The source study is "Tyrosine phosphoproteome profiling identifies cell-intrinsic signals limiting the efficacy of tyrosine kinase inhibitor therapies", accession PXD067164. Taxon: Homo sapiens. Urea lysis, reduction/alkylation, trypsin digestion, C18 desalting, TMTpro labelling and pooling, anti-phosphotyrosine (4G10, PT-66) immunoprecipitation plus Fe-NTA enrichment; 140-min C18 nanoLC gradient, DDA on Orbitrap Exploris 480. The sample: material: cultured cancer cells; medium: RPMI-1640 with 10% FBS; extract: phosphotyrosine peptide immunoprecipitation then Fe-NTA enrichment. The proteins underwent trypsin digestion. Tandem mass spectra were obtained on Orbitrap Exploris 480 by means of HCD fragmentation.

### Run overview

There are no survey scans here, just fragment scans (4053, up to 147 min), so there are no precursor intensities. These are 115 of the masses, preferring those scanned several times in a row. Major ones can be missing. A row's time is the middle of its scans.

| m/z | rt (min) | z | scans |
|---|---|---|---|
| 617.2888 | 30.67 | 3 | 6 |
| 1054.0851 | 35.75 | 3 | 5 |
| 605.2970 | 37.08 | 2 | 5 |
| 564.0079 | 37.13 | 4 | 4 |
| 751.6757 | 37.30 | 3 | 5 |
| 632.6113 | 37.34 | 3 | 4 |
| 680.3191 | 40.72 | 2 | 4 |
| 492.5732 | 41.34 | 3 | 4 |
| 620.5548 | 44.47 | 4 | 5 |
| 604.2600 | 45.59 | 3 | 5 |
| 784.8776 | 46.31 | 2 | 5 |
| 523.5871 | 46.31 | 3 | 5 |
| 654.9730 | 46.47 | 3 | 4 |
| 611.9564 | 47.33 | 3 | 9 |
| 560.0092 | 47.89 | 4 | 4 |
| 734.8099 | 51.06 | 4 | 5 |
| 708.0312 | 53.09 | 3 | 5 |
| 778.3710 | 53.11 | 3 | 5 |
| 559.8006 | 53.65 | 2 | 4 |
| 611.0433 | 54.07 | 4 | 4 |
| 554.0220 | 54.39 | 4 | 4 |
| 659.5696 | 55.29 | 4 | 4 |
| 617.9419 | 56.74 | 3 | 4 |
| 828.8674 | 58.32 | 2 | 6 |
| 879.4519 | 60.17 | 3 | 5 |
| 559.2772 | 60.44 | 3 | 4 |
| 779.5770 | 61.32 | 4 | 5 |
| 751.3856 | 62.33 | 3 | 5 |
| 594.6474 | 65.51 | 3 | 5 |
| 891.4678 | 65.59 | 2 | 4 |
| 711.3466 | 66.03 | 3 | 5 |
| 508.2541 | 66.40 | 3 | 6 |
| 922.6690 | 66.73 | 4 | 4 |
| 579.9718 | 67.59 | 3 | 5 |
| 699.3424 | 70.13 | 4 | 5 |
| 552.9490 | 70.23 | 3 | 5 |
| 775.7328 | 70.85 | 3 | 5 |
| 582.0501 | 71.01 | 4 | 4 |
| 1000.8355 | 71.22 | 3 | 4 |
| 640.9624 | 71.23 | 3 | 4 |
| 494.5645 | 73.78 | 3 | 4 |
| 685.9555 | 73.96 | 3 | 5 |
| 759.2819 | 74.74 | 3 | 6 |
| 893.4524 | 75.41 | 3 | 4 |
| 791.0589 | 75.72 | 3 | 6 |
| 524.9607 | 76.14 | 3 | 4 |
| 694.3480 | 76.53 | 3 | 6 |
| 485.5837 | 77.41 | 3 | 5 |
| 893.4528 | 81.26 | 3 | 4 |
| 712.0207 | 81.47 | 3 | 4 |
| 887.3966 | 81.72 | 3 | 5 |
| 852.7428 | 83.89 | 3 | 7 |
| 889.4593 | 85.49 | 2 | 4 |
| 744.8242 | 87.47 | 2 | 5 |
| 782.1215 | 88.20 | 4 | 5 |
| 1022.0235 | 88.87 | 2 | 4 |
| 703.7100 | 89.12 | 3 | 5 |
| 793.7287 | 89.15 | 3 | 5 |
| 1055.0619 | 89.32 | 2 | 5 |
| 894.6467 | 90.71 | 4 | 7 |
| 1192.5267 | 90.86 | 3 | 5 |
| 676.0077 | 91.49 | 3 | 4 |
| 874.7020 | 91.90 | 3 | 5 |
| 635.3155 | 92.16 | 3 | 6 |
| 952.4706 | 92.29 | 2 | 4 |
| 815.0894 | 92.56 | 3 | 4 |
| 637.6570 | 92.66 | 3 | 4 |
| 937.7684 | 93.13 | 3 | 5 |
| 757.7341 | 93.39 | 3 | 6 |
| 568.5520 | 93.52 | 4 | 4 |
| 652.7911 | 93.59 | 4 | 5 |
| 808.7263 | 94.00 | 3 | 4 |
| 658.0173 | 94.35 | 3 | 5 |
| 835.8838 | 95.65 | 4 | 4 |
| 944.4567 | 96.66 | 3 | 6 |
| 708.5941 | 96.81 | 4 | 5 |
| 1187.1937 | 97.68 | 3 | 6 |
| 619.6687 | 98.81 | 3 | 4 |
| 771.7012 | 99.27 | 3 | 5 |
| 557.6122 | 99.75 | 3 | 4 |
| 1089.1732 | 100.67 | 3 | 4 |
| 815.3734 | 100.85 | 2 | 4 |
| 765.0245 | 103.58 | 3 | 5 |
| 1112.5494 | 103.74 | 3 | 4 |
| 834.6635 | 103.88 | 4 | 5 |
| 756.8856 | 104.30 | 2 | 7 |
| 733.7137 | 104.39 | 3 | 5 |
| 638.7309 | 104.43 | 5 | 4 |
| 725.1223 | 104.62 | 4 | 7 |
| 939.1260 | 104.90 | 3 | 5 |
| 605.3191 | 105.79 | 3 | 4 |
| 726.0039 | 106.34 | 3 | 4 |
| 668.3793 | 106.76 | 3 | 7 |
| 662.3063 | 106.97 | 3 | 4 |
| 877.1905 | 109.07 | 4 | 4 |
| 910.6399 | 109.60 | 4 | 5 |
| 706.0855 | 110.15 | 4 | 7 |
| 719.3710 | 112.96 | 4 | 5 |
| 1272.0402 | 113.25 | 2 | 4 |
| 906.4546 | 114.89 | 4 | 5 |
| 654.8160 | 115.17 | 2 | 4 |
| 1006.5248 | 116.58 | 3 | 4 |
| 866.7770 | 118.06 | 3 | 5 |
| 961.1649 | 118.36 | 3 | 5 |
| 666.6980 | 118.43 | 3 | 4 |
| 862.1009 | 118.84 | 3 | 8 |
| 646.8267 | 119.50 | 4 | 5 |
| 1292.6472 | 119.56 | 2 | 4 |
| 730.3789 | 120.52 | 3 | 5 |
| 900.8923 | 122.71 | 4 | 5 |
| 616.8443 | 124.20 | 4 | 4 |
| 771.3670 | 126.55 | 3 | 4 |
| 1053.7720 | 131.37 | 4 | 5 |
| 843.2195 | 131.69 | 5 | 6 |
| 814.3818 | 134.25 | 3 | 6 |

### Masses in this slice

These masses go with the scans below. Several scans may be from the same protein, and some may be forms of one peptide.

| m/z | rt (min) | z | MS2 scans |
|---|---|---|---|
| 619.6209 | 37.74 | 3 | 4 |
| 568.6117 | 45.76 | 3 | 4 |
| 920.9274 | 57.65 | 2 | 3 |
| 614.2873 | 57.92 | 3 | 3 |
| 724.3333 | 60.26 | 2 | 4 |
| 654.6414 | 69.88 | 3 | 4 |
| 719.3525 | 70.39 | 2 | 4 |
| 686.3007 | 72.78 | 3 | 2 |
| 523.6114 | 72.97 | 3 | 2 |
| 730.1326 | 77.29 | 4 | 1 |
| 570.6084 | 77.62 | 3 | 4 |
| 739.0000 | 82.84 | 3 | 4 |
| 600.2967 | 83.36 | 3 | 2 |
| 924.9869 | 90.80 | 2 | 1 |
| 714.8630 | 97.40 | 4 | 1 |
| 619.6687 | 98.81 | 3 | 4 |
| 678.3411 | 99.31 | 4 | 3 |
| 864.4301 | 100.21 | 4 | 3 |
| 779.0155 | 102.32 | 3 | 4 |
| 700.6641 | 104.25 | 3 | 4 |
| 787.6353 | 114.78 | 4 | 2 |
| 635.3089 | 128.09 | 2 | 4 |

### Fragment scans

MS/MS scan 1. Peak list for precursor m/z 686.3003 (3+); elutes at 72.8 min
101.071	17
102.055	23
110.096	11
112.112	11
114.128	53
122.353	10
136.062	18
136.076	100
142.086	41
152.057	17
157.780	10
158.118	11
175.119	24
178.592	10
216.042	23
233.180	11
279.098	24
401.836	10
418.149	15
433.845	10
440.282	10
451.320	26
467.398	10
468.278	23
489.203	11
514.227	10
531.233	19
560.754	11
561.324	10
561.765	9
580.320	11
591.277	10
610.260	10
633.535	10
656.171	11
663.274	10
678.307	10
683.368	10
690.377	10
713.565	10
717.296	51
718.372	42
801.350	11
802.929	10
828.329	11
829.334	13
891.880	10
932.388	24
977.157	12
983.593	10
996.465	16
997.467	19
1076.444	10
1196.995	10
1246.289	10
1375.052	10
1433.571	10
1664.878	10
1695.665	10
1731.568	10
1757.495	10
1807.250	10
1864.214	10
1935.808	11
Proposed peptides:
#1 [+304.2071]-YSYYDESQGEIY[+79.9663]R: near certain, 99%
Protein: Protein MEMO1 (MEMO1, Q9Y316)
Peaks accounted for: Q immonium = 101.071, E immonium = 102.055, Y immonium = 136.076, y1+ = 175.119, Y(ph) immonium = 216.042, y2+ = 418.149, a1+ = 440.282, b1+ = 468.278, y3+ = 531.233, a3+ = 690.377, y5+ = 717.296, b3+ = 718.372, y6-NH3+ = 828.329, y7+ = 932.388, b5+ = 996.465, b5+ 13C = 997.467

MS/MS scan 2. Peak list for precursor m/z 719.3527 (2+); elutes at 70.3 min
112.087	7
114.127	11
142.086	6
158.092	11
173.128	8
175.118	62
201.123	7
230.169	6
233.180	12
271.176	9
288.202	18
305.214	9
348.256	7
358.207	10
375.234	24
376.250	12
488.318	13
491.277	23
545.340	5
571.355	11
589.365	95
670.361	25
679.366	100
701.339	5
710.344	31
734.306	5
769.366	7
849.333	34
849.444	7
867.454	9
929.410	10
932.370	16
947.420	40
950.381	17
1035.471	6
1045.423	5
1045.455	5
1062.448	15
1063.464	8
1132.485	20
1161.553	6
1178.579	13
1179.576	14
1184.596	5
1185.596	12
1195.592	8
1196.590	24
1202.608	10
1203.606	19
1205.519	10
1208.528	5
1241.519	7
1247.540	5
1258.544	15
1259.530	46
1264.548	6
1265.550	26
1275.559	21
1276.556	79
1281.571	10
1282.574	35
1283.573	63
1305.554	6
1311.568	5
Proposed peptides:
#1 [+304.2071]-ADY[+79.9663]DTLSLR: near certain, 99%
Protein: Plakophilin-3 (PKP3, Q9Y446)
Peaks accounted for: R-NH3 immonium = 112.087, y1-NH3+ = 158.092, int(LS-CO) = 173.128, y1+ = 175.118, int(LS) = 201.123, y2-NH3+ = 271.176, y2+ = 288.202, cleaved tag = 305.214, a1+ = 348.256, y3-NH3+ = 358.207, y3+ = 375.234, b1+ = 376.250, y4+ = 488.318, b2+ = 491.277, y5-H2O+ = 571.355, y5+ = 589.365, p-H3PO4++ = 670.361, p-H2O++ = 710.344, b3+ = 734.306, b4+ = 849.333, y7-H2O+ = 929.410, b5-H2O+ = 932.370, y7+ = 947.420, b5+ = 950.381, a6+ = 1035.471, y8-NH3+ = 1045.423, b6-H2O+ = 1045.455, y8+ = 1062.448, b6+ = 1063.464, b7-H2O+ = 1132.485

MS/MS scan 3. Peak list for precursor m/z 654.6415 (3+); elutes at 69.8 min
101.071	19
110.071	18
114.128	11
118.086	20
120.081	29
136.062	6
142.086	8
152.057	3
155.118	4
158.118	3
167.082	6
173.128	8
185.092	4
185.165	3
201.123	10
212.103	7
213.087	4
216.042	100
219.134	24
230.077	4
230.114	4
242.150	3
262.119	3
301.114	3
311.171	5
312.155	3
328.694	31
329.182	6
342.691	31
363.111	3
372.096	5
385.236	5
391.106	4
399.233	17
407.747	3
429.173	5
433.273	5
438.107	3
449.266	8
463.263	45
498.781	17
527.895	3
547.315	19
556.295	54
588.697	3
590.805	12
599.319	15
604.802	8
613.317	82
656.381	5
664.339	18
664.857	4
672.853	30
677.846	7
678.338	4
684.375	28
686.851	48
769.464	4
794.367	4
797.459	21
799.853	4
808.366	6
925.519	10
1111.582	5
Proposed peptides:
#1 [+304.2071]-QNHLQADNFY[+79.9663]QTV: near certain, 99%
Protein: Cysteine-rich motor neuron 1 protein (CRIM1, Q9NZV1)
Peaks accounted for: Q immonium = 101.071, H immonium = 110.071, y1+ = 118.086, F immonium = 120.081, y2-H2O+ = 201.123, int(QT-H2O) = 212.103, Y(ph) immonium = 216.042, y2+ = 219.134, int(DN) = 230.077, int(QT) = 230.114, int(LQ) = 242.150, int(NF) = 262.119, int(ADN) = 301.114, y3-H2O+ = 329.182, b3++ = 342.691, int(FY[+79.9663]-CO) = 363.111, int(Y[+79.9663]Q) = 372.096, int(FY[+79.9663]) = 391.106, b4++ = 399.233, int(QADN) = 429.173, b1+ = 433.273, b5++ = 463.263, b6++ = 498.781, b2+ = 547.315, b7++ = 556.295, b8-NH3++ = 604.802, b8++ = 613.317, a3+ = 656.381, b9-H2O++ = 677.846, b9-NH3++ = 678.338, b3+ = 684.375, b9++ = 686.851, a4+ = 769.464, b4+ = 797.459, b10-NH3++ = 799.853, b10++ = 808.366, b5+ = 925.519, b7+ = 1111.582

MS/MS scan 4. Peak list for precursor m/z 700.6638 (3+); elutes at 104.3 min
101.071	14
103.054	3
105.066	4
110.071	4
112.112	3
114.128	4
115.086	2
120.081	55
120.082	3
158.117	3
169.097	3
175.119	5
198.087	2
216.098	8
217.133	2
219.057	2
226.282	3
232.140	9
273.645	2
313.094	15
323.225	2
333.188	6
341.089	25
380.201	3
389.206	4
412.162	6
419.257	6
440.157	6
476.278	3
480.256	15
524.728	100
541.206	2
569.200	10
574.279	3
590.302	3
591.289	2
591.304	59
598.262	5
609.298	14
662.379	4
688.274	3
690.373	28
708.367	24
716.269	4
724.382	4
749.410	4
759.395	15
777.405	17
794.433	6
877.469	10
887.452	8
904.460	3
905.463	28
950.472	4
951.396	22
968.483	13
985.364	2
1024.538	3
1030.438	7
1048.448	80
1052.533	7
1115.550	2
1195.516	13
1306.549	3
Proposed peptides:
#1 [+304.2071]-NGDVSQFPY[+79.9663]VEFTGR: near certain, 99%
Protein: Transmembrane protein 106B (TMEM106B, Q9NUM4)
Peaks accounted for: Q immonium = 101.071, F immonium = 120.081, y1+ = 175.119, int(SQ-H2O) = 198.087, int(SQ) = 216.098, y2+ = 232.140, int(PY[+79.9663]-CO) = 313.094, y3+ = 333.188, int(PY[+79.9663]) = 341.089, b1+ = 419.257, int(PY[+79.9663]V) = 440.157, b2+ = 476.278, y4+ = 480.256, y8++ = 524.728, int(PY[+79.9663]VE) = 569.200, b3-NH3+ = 574.279, y5-H2O+ = 591.289, b3+ = 591.304, y9++ = 598.262, y5+ = 609.298, a4+ = 662.379, b4+ = 690.373, y6+ = 708.367, int(PY[+79.9663]VEF) = 716.269, a5+ = 749.410, b5-H2O+ = 759.395, b5+ = 777.405, a6+ = 877.469, b6-H2O+ = 887.452, b6+ = 905.463, y7+ = 951.396, a7+ = 1024.538, y8-H2O+ = 1030.438, y8+ = 1048.448, b7+ = 1052.533, y9+ = 1195.516, y10-NH3+ = 1306.549

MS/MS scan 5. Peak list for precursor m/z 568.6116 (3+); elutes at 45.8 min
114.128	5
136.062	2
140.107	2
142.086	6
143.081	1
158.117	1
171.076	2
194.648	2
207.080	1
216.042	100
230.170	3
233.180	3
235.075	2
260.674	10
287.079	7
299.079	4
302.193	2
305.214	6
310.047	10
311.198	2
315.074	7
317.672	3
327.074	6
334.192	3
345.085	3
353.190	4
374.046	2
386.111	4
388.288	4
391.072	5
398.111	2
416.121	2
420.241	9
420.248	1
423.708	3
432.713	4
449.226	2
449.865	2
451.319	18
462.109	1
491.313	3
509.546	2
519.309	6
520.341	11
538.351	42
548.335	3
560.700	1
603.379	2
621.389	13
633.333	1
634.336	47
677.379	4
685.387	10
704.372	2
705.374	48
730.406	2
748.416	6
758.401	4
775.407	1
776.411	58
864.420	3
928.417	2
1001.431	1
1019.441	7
Proposed peptides:
#1 [+304.2071]-DVDAAY[+79.9663]M[+15.9949]SK[+304.2071]: near certain, 99%
Protein: Keratin, type II cytoskeletal 7 (KRT7, P08729) (or a close relative)
Peaks accounted for: int(AA) = 143.081, int(M[+15.9949]S-CO) = 207.080, Y(ph) immonium = 216.042, int(M[+15.9949]S) = 235.075, y2-H2O++ = 260.674, int(AY[+79.9663]-CO) = 287.079, cleaved tag = 305.214, int(AY[+79.9663]) = 315.074, y3-H2O++ = 334.192, int(AAY[+79.9663]) = 386.111, int(Y[+79.9663]M[+15.9949]) = 391.072, b1+ = 420.241, y1+ = 451.319, int(AY[+79.9663]M[+15.9949]) = 462.109, a2+ = 491.313, b2+ = 519.309, y2-H2O+ = 520.341, y2+ = 538.351, y3-CH4SO+ = 621.389, b3+ = 634.336, a4+ = 677.379, y3+ = 685.387, b4+ = 705.374, a5+ = 748.416, b5-H2O+ = 758.401, b5+ = 776.411, y4-CH4SO+ = 864.420, y4+ = 928.417, b6-H2O+ = 1001.431, b6+ = 1019.441

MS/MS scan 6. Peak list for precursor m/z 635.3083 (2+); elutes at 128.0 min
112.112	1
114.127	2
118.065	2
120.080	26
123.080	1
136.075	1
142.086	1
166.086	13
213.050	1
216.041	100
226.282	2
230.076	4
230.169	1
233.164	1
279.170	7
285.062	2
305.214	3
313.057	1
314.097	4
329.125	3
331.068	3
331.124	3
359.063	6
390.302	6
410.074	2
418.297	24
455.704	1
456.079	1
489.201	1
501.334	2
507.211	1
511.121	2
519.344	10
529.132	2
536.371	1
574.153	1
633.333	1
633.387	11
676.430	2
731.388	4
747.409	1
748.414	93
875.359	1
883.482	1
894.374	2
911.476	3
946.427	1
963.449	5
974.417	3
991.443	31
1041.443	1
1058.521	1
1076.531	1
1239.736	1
Proposed peptides:
#1 [+304.2071]-ITNDY[+79.9663]IF: near certain, 99%
Protein: Keratinocyte-associated transmembrane protein 2 (KCT2, Q8NC54) (or a close relative)
Peaks accounted for: F immonium = 120.080, Y immonium = 136.075, y1+ = 166.086, Y(ph) immonium = 216.041, int(ND) = 230.076, y2+ = 279.170, cleaved tag = 305.214, int(DY[+79.9663]-CO) = 331.068, int(TND) = 331.124, int(DY[+79.9663]) = 359.063, a1+ = 390.302, b1+ = 418.297, b2-H2O+ = 501.334, b2+ = 519.344, int(TNDY[+79.9663]) = 574.153, b3+ = 633.387, b4-NH3+ = 731.388, b4+ = 748.414, a5+ = 963.449, b5-NH3+ = 974.417, b5+ = 991.443

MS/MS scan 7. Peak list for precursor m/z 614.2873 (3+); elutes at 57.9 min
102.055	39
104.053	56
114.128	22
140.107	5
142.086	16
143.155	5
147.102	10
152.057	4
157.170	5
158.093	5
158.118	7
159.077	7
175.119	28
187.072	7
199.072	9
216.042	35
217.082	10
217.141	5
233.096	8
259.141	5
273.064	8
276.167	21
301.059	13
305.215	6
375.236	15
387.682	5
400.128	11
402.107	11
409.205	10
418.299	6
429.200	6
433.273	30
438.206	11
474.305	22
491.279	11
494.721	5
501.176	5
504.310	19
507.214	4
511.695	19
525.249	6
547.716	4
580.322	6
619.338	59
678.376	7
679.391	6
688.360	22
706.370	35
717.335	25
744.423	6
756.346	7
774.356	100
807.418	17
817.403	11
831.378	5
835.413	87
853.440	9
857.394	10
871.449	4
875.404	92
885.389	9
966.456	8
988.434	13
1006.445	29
Proposed peptides:
#1 [+304.2071]-QADSEMTGY[+79.9663]VVTR: near certain, 99%
Protein: Mitogen-activated protein kinase 12 (MAPK12, P53778)
Peaks accounted for: E immonium = 102.055, M immonium = 104.053, y1-NH3+ = 158.093, int(TG) = 159.077, y1+ = 175.119, int(AD) = 187.072, int(SE-H2O) = 199.072, Y(ph) immonium = 216.042, int(SE) = 217.082, int(MT) = 233.096, y2-NH3+ = 259.141, int(GY[+79.9663]-CO) = 273.064, y2+ = 276.167, int(GY[+79.9663]) = 301.059, cleaved tag = 305.215, y3+ = 375.236, y6++ = 387.682, int(GY[+79.9663]V) = 400.128, int(TGY[+79.9663]) = 402.107, y7-H2O++ = 429.200, b1+ = 433.273, y7++ = 438.206, y4+ = 474.305, y8-H2O++ = 494.721, int(TGY[+79.9663]V) = 501.176, b2+ = 504.310, b3+ = 619.338, a4+ = 678.376, b4-H2O+ = 688.360, b4+ = 706.370, y5+ = 717.335, y6-H2O+ = 756.346, y6+ = 774.356, a5+ = 807.418, b5-H2O+ = 817.403, b5+ = 835.413, y7-H2O+ = 857.394, y7+ = 875.404, b6+ = 966.456, y8-H2O+ = 988.434, y8+ = 1006.445

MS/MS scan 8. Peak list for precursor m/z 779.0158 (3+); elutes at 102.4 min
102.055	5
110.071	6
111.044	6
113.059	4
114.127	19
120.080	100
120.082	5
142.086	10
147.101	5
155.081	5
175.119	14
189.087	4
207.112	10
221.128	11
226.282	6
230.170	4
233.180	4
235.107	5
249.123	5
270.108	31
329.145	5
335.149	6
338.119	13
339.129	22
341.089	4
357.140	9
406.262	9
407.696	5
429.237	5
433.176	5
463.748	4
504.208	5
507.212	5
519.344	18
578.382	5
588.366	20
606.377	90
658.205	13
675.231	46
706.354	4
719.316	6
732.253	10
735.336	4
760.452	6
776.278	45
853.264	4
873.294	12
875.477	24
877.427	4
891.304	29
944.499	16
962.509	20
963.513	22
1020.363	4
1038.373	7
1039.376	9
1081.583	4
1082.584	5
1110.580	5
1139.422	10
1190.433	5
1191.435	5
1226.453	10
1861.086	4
Proposed peptides:
#1 [+304.2071]-TLSPGDSFSTFDTPY[+79.9663]C[+57.0215]R: near certain, 99%
Protein: Omega-amidase NIT2 (NIT2, Q9NQR4)
Peaks accounted for: F immonium = 120.080, int(PG) = 155.081, y1+ = 175.119, int(ST) = 189.087, int(SF-CO) = 207.112, int(TF-CO) = 221.128, int(SF) = 235.107, int(TF) = 249.123, int(PGD) = 270.108, y2+ = 335.149, y4++ = 338.119, int(PY[+79.9663]) = 341.089, int(SPGD) = 357.140, b1+ = 406.262, int(PGDSF) = 504.208, b2+ = 519.344, a3+ = 578.382, b3-H2O+ = 588.366, b3+ = 606.377, y4-NH3+ = 658.205, y4+ = 675.231, b5+ = 760.452, y5+ = 776.278, y6-H2O+ = 873.294, b6+ = 875.477, y6+ = 891.304, b7-H2O+ = 944.499, b7+ = 962.509, b7+ 13C = 963.513, y7-H2O+ = 1020.363, y7+ = 1038.373, y7+ 13C = 1039.376, y8+ = 1139.422, y9+ = 1226.453

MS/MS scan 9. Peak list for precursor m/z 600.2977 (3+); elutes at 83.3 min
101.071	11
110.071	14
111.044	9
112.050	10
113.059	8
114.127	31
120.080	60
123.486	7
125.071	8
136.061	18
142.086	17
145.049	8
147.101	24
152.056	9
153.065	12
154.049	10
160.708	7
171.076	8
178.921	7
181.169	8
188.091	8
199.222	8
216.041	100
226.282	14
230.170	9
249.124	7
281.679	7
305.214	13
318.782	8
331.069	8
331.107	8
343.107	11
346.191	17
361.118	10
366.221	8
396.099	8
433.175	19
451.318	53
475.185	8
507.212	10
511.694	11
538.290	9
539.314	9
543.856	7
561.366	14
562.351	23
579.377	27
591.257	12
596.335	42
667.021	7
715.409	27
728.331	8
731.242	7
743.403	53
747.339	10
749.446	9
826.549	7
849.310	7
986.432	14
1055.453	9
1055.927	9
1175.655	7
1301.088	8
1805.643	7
Proposed peptides:
#1 [+304.2071]-FSGFY[+79.9663]SM[+15.9949]QK[+304.2071]: near certain, 99%
Protein: Cysteine-rich motor neuron 1 protein (CRIM1, Q9NZV1)
Peaks accounted for: Q immonium = 101.071, F immonium = 120.080, Y(ph) immonium = 216.041, y2-NH3++ = 281.679, cleaved tag = 305.214, y1+ = 451.318, b2+ = 539.314, y2-H2O+ = 561.366, y2-NH3+ = 562.351, y2+ = 579.377, b3+ = 596.335, a4+ = 715.409, b4+ = 743.403, y4-CH4SO+ = 749.446, b5+ = 986.432, b6-H2O+ = 1055.453

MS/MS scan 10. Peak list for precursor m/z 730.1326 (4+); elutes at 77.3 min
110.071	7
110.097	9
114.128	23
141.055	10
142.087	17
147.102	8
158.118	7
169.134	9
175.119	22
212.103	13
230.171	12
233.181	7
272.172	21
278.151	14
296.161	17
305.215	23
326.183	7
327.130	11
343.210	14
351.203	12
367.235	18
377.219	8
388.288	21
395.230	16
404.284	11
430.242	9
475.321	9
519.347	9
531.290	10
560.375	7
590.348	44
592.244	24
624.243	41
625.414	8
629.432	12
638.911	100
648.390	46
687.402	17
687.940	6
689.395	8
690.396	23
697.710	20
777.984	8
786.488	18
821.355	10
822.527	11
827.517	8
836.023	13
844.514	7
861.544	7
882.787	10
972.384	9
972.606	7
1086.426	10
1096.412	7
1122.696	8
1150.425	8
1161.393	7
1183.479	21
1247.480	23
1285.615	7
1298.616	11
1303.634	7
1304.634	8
Proposed peptides:
#1 [+304.2071]-TLEPVK[+304.2071]PPTVPNDY[+79.9663]M[+15.9949]TSPAR: near certain, 99%
Protein: Abl interactor 1 (ABI1, Q8IZP0)
Peaks accounted for: y1+ = 175.119, int(PPT-H2O) = 278.151, int(PPT) = 296.161, cleaved tag = 305.215, y3-NH3+ = 326.183, int(PND) = 327.130, y3+ = 343.210, int(PPTV) = 395.230, y4+ = 430.242, b2+ = 519.347, y5+ = 531.290, y10-CH4SO++ = 592.244, y10++ = 624.243, int(PVK[+304.2071]) = 629.432, b6++ = 638.911, b3+ = 648.390, b9++ = 786.488, y14++ = 821.355, b10-NH3++ = 827.517, b10++ = 836.023, b5+ = 844.514, y8-CH4SO+ = 972.384, y9-CH4SO+ = 1086.426, y9+ = 1150.425, y10-CH4SO+ = 1183.479, y10+ = 1247.480

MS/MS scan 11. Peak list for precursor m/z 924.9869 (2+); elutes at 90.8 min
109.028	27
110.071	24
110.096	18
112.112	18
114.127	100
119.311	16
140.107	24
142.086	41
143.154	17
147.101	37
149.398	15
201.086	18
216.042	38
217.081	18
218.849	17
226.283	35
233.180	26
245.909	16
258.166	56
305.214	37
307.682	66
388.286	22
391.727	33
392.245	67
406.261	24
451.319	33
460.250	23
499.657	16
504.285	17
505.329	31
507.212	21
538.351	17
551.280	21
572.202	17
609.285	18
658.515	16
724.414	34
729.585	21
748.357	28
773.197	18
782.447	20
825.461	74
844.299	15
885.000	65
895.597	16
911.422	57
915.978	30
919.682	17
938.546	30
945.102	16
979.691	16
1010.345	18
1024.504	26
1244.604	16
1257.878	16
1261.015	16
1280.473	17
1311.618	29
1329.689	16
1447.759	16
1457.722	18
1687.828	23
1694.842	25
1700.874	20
Proposed peptides:
#1 [+304.2071]-SIY[+79.9663]YITGESK[+304.2071]: very likely, 95%
Protein: Heat shock protein HSP 90-beta (HSP90AB1, P08238) (or a close relative)
Peaks accounted for: Y(ph) immonium = 216.042, cleaved tag = 305.214, b1+ = 392.245, y1+ = 451.319, b2+ = 505.329, y2+ = 538.351, y4+ = 724.414, b3+ = 748.357, y5+ = 825.461, b4+ = 911.422, p-H2O++ = 915.978, y6+ = 938.546, b5+ = 1024.504, b8+ = 1311.618, y9+ = 1457.722

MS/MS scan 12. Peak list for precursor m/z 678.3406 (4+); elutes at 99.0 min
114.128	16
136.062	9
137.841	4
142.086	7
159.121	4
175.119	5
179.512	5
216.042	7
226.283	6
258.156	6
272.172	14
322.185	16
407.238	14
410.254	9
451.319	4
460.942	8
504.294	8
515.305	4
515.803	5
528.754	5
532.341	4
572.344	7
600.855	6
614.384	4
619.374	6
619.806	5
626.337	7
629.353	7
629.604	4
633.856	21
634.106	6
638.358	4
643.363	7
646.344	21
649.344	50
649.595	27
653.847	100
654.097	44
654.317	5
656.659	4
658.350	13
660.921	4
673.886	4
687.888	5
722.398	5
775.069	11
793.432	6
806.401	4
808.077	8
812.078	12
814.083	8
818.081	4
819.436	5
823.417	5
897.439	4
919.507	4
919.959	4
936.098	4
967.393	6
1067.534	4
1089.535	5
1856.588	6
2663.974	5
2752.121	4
Proposed peptides:
#1 [+304.2071]-LSSARPGGLGSSS[+79.9663]LY[+79.9663]GLGASRPR: very likely, 95%
Protein: Keratin, type II cytoskeletal 7 (KRT7, P08729) (or a close relative)
Peaks accounted for: y1+ = 175.119, Y(ph) immonium = 216.042, y4++ = 258.156, y2+ = 272.172, y6++ = 322.185, y8++ = 407.238, b5++ = 410.254, y4+ = 515.305, b8++ = 515.803, y9++ = 528.754, b9++ = 572.344, b10++ = 600.855, y11-H3PO4++ = 619.806, y6-NH3+ = 626.337, y6+ = 643.363, p-H3PO4++++ = 653.847, p-H3PO4++++ 13C = 654.097, b12++ = 687.888, b13-H3PO4++ = 722.398, y18-H3PO4++ = 897.439

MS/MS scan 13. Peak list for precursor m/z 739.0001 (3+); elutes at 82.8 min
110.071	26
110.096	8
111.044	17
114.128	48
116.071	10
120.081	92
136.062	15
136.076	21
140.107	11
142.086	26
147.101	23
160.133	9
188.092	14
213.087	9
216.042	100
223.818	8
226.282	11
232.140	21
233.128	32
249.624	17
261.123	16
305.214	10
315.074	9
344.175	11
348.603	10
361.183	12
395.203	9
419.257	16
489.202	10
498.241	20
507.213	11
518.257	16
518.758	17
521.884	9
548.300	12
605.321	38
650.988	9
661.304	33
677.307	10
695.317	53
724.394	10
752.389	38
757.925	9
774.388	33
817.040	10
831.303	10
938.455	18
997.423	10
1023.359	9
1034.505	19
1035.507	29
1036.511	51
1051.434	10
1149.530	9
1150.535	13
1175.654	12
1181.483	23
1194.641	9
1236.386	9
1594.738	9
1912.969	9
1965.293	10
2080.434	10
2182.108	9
Proposed peptides:
#1 [+304.2071]-NEGFY[+79.9663]ADPYLYHEGR: near certain, 99%
Protein: Sickle tail protein homolog (KIAA1217, Q5T5P2)
Peaks accounted for: H immonium = 110.071, F immonium = 120.081, Y immonium = 136.076, Y(ph) immonium = 216.042, y2+ = 232.140, y4++ = 249.624, cleaved tag = 305.214, y3+ = 361.183, b1+ = 419.257, y4+ = 498.241, b2+ = 548.300, b3+ = 605.321, y5+ = 661.304, a4+ = 724.394, b4+ = 752.389, y6+ = 774.388, y8+ = 1034.505, y9+ = 1149.530, b7+ = 1181.483

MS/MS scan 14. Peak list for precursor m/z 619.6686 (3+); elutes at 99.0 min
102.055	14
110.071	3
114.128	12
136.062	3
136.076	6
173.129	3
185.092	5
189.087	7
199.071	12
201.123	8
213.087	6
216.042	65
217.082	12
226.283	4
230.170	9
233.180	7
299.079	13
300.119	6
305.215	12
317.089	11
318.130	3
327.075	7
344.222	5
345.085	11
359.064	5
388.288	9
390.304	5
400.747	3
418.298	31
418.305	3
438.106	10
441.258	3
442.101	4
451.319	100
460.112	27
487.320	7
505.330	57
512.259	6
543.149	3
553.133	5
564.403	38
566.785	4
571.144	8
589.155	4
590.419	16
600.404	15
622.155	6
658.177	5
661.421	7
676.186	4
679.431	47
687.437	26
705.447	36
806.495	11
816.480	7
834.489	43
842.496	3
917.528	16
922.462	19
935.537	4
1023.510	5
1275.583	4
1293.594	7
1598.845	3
Proposed peptides:
#1 [+304.2071]-LSISETY[+79.9663]DLK[+304.2071]: near certain, 99%
Protein: Alpha-1-antiproteinase (SERPINA1, P34955, Bos taurus), a common contaminant
Peaks accounted for: E immonium = 102.055, Y immonium = 136.076, int(SI-CO) = 173.129, int(SE-CO) = 189.087, int(SE-H2O) = 199.071, int(SI) = 201.123, Y(ph) immonium = 216.042, int(SE) = 217.082, int(SET-H2O) = 300.119, cleaved tag = 305.215, int(TY[+79.9663]-CO) = 317.089, int(SET) = 318.130, int(TY[+79.9663]-H2O) = 327.075, int(TY[+79.9663]) = 345.085, int(Y[+79.9663]D) = 359.064, a1+ = 390.304, b1+ = 418.298, int(TY[+79.9663]D-H2O) = 442.101, y1+ = 451.319, int(TY[+79.9663]D) = 460.112, b2-H2O+ = 487.320, b2+ = 505.330, y5++ = 512.259, y2+ = 564.403, int(ETY[+79.9663]D) = 589.155, a3+ = 590.419, b3-H2O+ = 600.404, y3-H2O+ = 661.421, y3+ = 679.431, b4-H2O+ = 687.437, b4+ = 705.447, a5+ = 806.495, b5-H2O+ = 816.480, b5+ = 834.489, b6-H2O+ = 917.528, y4+ = 922.462, b6+ = 935.537, y5+ = 1023.510, b8-H2O+ = 1275.583, b8+ = 1293.594

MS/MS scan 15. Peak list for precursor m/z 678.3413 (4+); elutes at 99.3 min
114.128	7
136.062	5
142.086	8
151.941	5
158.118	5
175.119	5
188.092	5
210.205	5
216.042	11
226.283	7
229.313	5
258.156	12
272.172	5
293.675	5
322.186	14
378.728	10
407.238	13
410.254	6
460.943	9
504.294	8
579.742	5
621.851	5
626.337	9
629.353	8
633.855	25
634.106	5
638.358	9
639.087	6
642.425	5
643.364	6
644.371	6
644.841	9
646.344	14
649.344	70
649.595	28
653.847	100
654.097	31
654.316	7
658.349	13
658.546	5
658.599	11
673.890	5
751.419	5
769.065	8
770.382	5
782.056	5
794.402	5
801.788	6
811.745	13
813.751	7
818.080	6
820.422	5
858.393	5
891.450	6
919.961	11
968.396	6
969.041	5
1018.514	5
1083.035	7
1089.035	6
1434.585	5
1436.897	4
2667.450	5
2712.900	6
Proposed peptides:
#1 [+304.2071]-LSSARPGGLGSSS[+79.9663]LY[+79.9663]GLGASRPR: long shot, 35%
#2 [+304.2071]-LSSARPGGLGSS[+79.9663]SLY[+79.9663]GLGASRPR: long shot, 35%
The fragments leave the site open.
Protein: Keratin, type II cytoskeletal 7 (KRT7, P08729) (or a close relative), if the peptide is right
Peaks accounted for (best match): y1+ = 175.119, Y(ph) immonium = 216.042, y4++ = 258.156, y2+ = 272.172, y5++ = 293.675, y6++ = 322.186, y7++ = 378.728, y8++ = 407.238, b5++ = 410.254, y6-NH3+ = 626.337, y6+ = 643.364, b11++ = 644.371, p-H3PO4++++ = 653.847, p-H3PO4++++ 13C = 654.097

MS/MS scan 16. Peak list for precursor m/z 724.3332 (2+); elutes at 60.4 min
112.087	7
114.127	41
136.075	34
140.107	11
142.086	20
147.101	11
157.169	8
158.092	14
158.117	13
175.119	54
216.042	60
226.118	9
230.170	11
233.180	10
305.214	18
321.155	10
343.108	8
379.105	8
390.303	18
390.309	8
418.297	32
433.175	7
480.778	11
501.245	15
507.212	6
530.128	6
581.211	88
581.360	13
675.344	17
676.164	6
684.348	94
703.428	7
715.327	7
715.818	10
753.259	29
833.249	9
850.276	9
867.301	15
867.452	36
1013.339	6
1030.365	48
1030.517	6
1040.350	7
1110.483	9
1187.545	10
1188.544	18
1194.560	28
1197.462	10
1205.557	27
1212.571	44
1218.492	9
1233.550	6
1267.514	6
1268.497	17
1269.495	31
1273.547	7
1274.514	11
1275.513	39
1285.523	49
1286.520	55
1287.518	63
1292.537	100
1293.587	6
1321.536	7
Proposed peptides:
#1 [+304.2071]-IYNGDY[+79.9663]YR: likely, 75%
#2 [+304.2071]-IYNGDYY[+79.9663]R: long shot, 25%
The fragments leave the site open.
Protein: Tyrosine-protein kinase receptor UFO (AXL, P30530)
Peaks accounted for (best match): R-NH3 immonium = 112.087, Y immonium = 136.075, y1-NH3+ = 158.092, y1+ = 175.119, Y(ph) immonium = 216.042, cleaved tag = 305.214, y2-NH3+ = 321.155, a1+ = 390.303, b1+ = 418.297, int(NGDY[+79.9663]) = 530.128, y3+ = 581.211, b2+ = 581.360, p-H3PO4++ = 675.344, p-H2O++ = 715.327, p-NH3++ = 715.818, y5+ = 753.259, y6-NH3+ = 850.276, y6+ = 867.301, b5+ = 867.452, y7-NH3+ = 1013.339, y7+ = 1030.365, b6+ = 1110.483, b7+ = 1273.547

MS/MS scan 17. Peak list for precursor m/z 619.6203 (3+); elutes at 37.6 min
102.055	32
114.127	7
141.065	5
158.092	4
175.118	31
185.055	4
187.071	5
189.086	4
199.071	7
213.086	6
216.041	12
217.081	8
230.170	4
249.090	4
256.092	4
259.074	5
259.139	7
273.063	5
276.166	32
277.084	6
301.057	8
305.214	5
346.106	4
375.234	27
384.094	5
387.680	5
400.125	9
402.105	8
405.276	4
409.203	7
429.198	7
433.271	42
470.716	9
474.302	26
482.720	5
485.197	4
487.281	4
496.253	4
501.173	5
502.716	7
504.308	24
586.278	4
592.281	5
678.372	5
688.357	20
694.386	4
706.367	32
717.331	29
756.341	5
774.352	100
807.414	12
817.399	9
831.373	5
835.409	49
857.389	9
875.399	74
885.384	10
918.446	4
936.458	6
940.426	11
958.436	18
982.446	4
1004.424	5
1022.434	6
Against scan 7, this peptide measures about 16.00 Da heavier. Recurring here: that scan's y1+, y2+, y3+, y4+, y5+, y6+, y6++ and y7+. Shifted by that mass: that scan's b6+ to 982.446, y8+ to 1022.434.
Proposed peptides:
#1 [+304.2071]-QADSEM[+15.9949]TGY[+79.9663]VVTR: near certain, 99%
Protein: Mitogen-activated protein kinase 12 (MAPK12, P53778)
Peaks accounted for: E immonium = 102.055, y1-NH3+ = 158.092, y1+ = 175.118, int(AD) = 187.071, int(SE-CO) = 189.086, int(SE-H2O) = 199.071, Y(ph) immonium = 216.041, int(SE) = 217.081, int(M[+15.9949]T) = 249.090, int(EM[+15.9949]-H2O) = 259.074, y2-NH3+ = 259.139, int(GY[+79.9663]-CO) = 273.063, y2+ = 276.166, int(EM[+15.9949]) = 277.084, int(GY[+79.9663]) = 301.057, cleaved tag = 305.214, y3+ = 375.234, int(TGY[+79.9663]-H2O) = 384.094, y6++ = 387.680, int(GY[+79.9663]V) = 400.125, int(TGY[+79.9663]) = 402.105, a1+ = 405.276, y7-H2O++ = 429.198, b1+ = 433.271, y4+ = 474.302, b2-NH3+ = 487.281, int(TGY[+79.9663]V) = 501.173, y8-H2O++ = 502.716, b2+ = 504.308, a4+ = 678.372, b4-H2O+ = 688.357, b4+ = 706.367, y5+ = 717.331, y6-H2O+ = 756.341, y6+ = 774.352, a5+ = 807.414, b5-H2O+ = 817.399, b5+ = 835.409, y7-H2O+ = 857.389, y7+ = 875.399, b6-CH4SO+ = 918.446, y8-CH4SO+ = 958.436, b6+ = 982.446, y8-H2O+ = 1004.424, y8+ = 1022.434

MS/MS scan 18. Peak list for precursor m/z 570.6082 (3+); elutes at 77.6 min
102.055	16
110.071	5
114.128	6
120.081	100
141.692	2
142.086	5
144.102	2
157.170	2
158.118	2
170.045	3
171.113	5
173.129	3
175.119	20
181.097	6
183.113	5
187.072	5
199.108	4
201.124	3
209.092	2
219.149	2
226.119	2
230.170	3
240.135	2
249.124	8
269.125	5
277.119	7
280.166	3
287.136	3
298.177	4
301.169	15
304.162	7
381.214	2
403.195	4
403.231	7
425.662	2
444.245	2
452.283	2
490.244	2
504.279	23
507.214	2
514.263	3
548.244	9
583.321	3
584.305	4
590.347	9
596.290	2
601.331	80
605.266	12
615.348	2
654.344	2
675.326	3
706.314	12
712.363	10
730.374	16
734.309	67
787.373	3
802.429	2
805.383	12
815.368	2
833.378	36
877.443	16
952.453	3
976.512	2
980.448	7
Proposed peptides:
#1 [+304.2071]-Y[+79.9663]GEVFEPTVER: near certain, 99%
Protein: Tyrosine-protein kinase receptor UFO (AXL, P30530)
Peaks accounted for: E immonium = 102.055, F immonium = 120.081, int(PT-CO) = 171.113, int(TV-CO) = 173.129, y1+ = 175.119, int(PT-H2O) = 181.097, int(TV-H2O) = 183.113, int(GE) = 187.072, int(PT) = 199.108, int(TV) = 201.124, int(FE-CO) = 249.124, int(FE) = 277.119, int(PTV-H2O) = 280.166, y2-NH3+ = 287.136, int(PTV) = 298.177, y5++ = 301.169, y2+ = 304.162, y3+ = 403.231, y4+ = 504.279, b1+ = 548.244, y5-H2O+ = 583.321, y5-NH3+ = 584.305, y5+ = 601.331, b2+ = 605.266, a3+ = 706.314, y6-H2O+ = 712.363, y6+ = 730.374, b3+ = 734.309, a4+ = 805.383, b4-H2O+ = 815.368, b4+ = 833.378, y7+ = 877.443, a5+ = 952.453, y8+ = 976.512, b5+ = 980.448

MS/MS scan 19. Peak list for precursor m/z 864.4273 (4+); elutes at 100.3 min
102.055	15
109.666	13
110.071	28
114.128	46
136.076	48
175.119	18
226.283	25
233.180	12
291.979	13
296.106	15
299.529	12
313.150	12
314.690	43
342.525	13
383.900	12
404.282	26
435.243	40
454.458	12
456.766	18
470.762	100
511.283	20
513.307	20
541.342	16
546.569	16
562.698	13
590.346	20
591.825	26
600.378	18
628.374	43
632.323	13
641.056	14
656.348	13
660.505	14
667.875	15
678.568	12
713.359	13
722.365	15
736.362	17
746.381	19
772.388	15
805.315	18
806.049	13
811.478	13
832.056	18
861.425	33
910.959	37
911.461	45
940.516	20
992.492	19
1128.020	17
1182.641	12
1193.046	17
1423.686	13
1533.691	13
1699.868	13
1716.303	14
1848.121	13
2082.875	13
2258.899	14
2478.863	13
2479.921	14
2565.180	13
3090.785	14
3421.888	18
Proposed peptides:
#1 [+304.2071]-VHSPSGALEEC[+57.0215]YVTEIDQDK[+304.2071]Y[+79.9663]AVR: near certain, 99%
Protein: Filamin-A (FLNA, P21333)
Peaks accounted for: E immonium = 102.055, H immonium = 110.071, Y immonium = 136.076, y1+ = 175.119, int(PSGA) = 313.150, b3++ = 314.690, b1+ = 404.282, b6++ = 435.243, b7++ = 470.762, b2+ = 541.342, b9++ = 591.825, a3+ = 600.378, b3+ = 628.374, y7++ = 632.323, b10++ = 656.348, b11++ = 736.362, y9++ = 746.381, y11++ = 861.425, y12++ = 910.959, y12++ 13C = 911.461, b7+ = 940.516, y13++ = 992.492, y15-H2O++ = 1128.020, b9+ = 1182.641

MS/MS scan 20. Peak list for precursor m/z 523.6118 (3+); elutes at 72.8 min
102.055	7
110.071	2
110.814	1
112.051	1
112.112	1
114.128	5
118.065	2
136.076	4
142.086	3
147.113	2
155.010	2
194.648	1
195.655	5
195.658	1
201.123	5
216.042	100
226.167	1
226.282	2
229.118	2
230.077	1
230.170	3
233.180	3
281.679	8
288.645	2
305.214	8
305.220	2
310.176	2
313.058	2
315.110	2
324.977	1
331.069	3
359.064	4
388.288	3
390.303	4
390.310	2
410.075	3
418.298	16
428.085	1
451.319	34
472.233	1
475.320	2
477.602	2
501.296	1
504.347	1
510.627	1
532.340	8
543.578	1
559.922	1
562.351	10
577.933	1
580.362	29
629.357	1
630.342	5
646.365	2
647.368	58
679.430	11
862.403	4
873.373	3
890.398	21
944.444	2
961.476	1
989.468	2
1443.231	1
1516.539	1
Proposed peptides:
#1 [+304.2071]-INDY[+79.9663]VEK[+304.2071]: near certain, 99%
Protein: Alpha-1-antiproteinase (SERPINA1, P34955, Bos taurus), a common contaminant
Peaks accounted for: E immonium = 102.055, Y immonium = 136.076, int(VE-CO) = 201.123, Y(ph) immonium = 216.042, y1++ = 226.167, int(VE) = 229.118, int(ND) = 230.077, y2-H2O++ = 281.679, cleaved tag = 305.214, int(DY[+79.9663]-CO) = 331.069, int(DY[+79.9663]) = 359.064, a1+ = 390.303, b1+ = 418.298, y1+ = 451.319, a2+ = 504.347, b2+ = 532.340, y2-H2O+ = 562.351, y2+ = 580.362, b3-H2O+ = 629.357, b3-NH3+ = 630.342, b3+ = 647.368, y3+ = 679.430, a4+ = 862.403, b4-NH3+ = 873.373, b4+ = 890.398, a5+ = 961.476, b5+ = 989.468

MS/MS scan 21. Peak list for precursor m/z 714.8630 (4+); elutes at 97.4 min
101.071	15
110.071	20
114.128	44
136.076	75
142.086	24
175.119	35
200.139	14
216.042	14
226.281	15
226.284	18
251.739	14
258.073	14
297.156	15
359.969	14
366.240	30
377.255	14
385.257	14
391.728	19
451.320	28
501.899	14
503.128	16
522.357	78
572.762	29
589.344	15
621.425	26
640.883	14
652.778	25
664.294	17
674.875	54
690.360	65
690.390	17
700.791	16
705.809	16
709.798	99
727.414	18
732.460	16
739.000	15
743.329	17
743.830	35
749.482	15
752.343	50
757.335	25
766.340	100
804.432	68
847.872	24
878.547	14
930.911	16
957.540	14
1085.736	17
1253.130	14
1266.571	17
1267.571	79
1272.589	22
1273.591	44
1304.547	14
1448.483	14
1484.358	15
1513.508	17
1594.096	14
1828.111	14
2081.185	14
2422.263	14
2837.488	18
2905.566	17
Proposed peptides:
#1 [+304.2071]-HFTNPY[+79.9663]C[+57.0215]NIYLNSVQVAK[+304.2071]: near certain, 99%
Protein: Ras GTPase-activating protein 1 (RASA1, P20936)
Peaks accounted for: Q immonium = 101.071, H immonium = 110.071, Y immonium = 136.076, Y(ph) immonium = 216.042, y1+ = 451.320, y2+ = 522.357, b6++ = 572.762, b2+ = 589.344, y3+ = 621.425, b7++ = 652.778, b3+ = 690.390, b8-H2O++ = 700.791, b8++ = 709.798, y4-NH3+ = 732.460, y4+ = 749.482, b9-H2O++ = 757.335, b9++ = 766.340, b4+ = 804.432, b10++ = 847.872, b7+ = 1304.547

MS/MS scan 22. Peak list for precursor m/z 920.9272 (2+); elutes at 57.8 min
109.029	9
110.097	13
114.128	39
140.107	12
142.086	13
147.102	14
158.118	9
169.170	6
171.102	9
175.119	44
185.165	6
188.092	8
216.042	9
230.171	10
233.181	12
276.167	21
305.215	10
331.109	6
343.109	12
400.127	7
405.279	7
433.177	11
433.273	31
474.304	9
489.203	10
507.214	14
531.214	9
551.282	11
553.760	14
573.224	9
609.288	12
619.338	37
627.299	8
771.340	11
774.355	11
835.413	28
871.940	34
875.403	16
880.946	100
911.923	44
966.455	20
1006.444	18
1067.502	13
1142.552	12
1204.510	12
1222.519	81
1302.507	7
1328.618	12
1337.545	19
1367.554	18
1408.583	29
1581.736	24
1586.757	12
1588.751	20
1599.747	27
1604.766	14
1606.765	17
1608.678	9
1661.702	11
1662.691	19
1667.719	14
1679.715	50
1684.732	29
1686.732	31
The same neutral mass as scan 7, at another charge and at about the same time. Shared peaks include that scan's b5+, b6+, y1+, y2+, y4+, y6+, y7+ and y8+.
Proposed peptides:
#1 [+304.2071]-QADSEMTGY[+79.9663]VVTR: near certain, 99%
Protein: Mitogen-activated protein kinase 12 (MAPK12, P53778)
Peaks accounted for: y1+ = 175.119, Y(ph) immonium = 216.042, y2+ = 276.167, cleaved tag = 305.215, int(Y[+79.9663]V) = 343.109, int(GY[+79.9663]V) = 400.127, a1+ = 405.279, b1+ = 433.273, y4+ = 474.304, b3+ = 619.338, y6+ = 774.355, b5+ = 835.413, p-H3PO4++ = 871.940, y7+ = 875.403, p-H2O++ = 911.923, b6+ = 966.455, y8+ = 1006.444, b7+ = 1067.502, y10-H2O+ = 1204.510, y10+ = 1222.519, y11+ = 1337.545, b9+ = 1367.554, y12+ = 1408.583

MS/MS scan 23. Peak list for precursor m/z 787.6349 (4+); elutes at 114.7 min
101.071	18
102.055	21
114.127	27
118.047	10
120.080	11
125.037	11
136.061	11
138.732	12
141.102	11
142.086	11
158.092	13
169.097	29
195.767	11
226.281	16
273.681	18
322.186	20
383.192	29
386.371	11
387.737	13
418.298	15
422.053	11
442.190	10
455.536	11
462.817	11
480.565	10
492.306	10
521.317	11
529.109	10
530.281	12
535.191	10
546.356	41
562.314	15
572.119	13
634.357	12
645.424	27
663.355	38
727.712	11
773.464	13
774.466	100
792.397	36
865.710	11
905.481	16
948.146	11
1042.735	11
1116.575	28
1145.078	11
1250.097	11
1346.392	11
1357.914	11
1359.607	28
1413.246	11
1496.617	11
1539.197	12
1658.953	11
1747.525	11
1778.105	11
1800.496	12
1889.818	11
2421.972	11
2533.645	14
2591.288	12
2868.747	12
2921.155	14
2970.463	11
Proposed peptides:
#1 [+304.2071]-LQVEPAVDTSGVQC[+57.0215]Y[+79.9663]GPGIEGQGVFR: very likely, 90%
Protein: Filamin-A (FLNA, P21333)
Peaks accounted for: Q immonium = 101.071, E immonium = 102.055, F immonium = 120.080, y1-NH3+ = 158.092, y2+ = 322.186, int(PAVD) = 383.192, b1+ = 418.298, y10++ = 530.281, b2+ = 546.356, b3+ = 645.424, y6+ = 663.355, b4+ = 774.466, y7+ = 792.397, y8+ = 905.481, y11+ = 1116.575, y12+ = 1359.607

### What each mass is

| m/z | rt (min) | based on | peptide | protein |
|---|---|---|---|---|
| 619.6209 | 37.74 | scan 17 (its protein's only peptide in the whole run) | [+304.2071]-QADSEM[+15.9949]TGY[+79.9663]VVTR | MAPK12 (rests on one peptide) |
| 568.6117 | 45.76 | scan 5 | [+304.2071]-DVDAAY[+79.9663]M[+15.9949]SK[+304.2071] | KRT7 (or a close relative) |
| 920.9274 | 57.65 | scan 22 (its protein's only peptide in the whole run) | [+304.2071]-QADSEMTGY[+79.9663]VVTR | MAPK12 (rests on one peptide) |
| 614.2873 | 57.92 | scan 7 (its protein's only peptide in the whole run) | [+304.2071]-QADSEMTGY[+79.9663]VVTR | MAPK12 (rests on one peptide) |
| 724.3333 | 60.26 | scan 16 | [+304.2071]-IYNGDY[+79.9663]YR (site uncertain) | AXL |
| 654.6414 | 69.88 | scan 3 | [+304.2071]-QNHLQADNFY[+79.9663]QTV | CRIM1 |
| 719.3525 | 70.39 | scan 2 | [+304.2071]-ADY[+79.9663]DTLSLR | PKP3 |
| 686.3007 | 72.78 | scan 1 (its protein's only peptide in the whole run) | [+304.2071]-YSYYDESQGEIY[+79.9663]R | MEMO1 (rests on one peptide) |
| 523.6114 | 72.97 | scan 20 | [+304.2071]-INDY[+79.9663]VEK[+304.2071] | SERPINA1 of Bos taurus, a contaminant |
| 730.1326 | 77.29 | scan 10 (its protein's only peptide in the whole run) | [+304.2071]-TLEPVK[+304.2071]PPTVPNDY[+79.9663]M[+15.9949]TSPAR | ABI1 (rests on one peptide) |
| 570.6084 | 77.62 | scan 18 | [+304.2071]-Y[+79.9663]GEVFEPTVER | AXL |
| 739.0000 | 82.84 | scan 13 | [+304.2071]-NEGFY[+79.9663]ADPYLYHEGR | KIAA1217 |
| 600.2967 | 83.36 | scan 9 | [+304.2071]-FSGFY[+79.9663]SM[+15.9949]QK[+304.2071] | CRIM1 |
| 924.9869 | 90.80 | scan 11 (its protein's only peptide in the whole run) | [+304.2071]-SIY[+79.9663]YITGESK[+304.2071] | HSP90AB1 (or a close relative) (rests on one peptide) |
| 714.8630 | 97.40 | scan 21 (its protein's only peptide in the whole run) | [+304.2071]-HFTNPY[+79.9663]C[+57.0215]NIYLNSVQVAK[+304.2071] | RASA1 (rests on one peptide) |
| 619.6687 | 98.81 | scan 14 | [+304.2071]-LSISETY[+79.9663]DLK[+304.2071] | SERPINA1 of Bos taurus, a contaminant |
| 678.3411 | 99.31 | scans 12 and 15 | [+304.2071]-LSSARPGGLGSSS[+79.9663]LY[+79.9663]GLGASRPR | KRT7 (or a close relative) |
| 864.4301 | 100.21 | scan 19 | [+304.2071]-VHSPSGALEEC[+57.0215]YVTEIDQDK[+304.2071]Y[+79.9663]AVR | FLNA |
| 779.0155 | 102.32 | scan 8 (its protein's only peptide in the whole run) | [+304.2071]-TLSPGDSFSTFDTPY[+79.9663]C[+57.0215]R | NIT2 (rests on one peptide) |
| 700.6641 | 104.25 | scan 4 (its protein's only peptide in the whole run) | [+304.2071]-NGDVSQFPY[+79.9663]VEFTGR | TMEM106B (rests on one peptide) |
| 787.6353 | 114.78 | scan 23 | [+304.2071]-LQVEPAVDTSGVQC[+57.0215]Y[+79.9663]GPGIEGQGVFR | FLNA |
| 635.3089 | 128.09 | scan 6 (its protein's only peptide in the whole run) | [+304.2071]-ITNDY[+79.9663]IF | KCT2 (or a close relative) (rests on one peptide) |

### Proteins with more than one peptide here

- Scans 3 and 9: 2 peptides of Cysteine-rich motor neuron 1 protein (CRIM1, Q9NZV1). These scans cover residues 1015-1036 of its 1036 residues.
- Scans 5 and 12: 2 peptides of Keratin, type II cytoskeletal 7 (KRT7, P08729). These scans cover residues 26-48 and 200-208 of its 469 residues. Scan 15 may belong here too.
- Scans 14 and 20: 2 peptides of Alpha-1-antiproteinase (SERPINA1, P34955, Bos taurus), a common contaminant. These scans cover residues 179-185 and 313-322 of its 416 residues.
- Scans 16 and 18: 2 peptides of Tyrosine-protein kinase receptor UFO (AXL, P30530). These scans cover residues 481-491 and 697-704 of its 894 residues.
- Scans 19 and 23: 2 peptides of Filamin-A (FLNA, P21333). These scans cover residues 1247-1272 and 2368-2391 of its 2647 residues.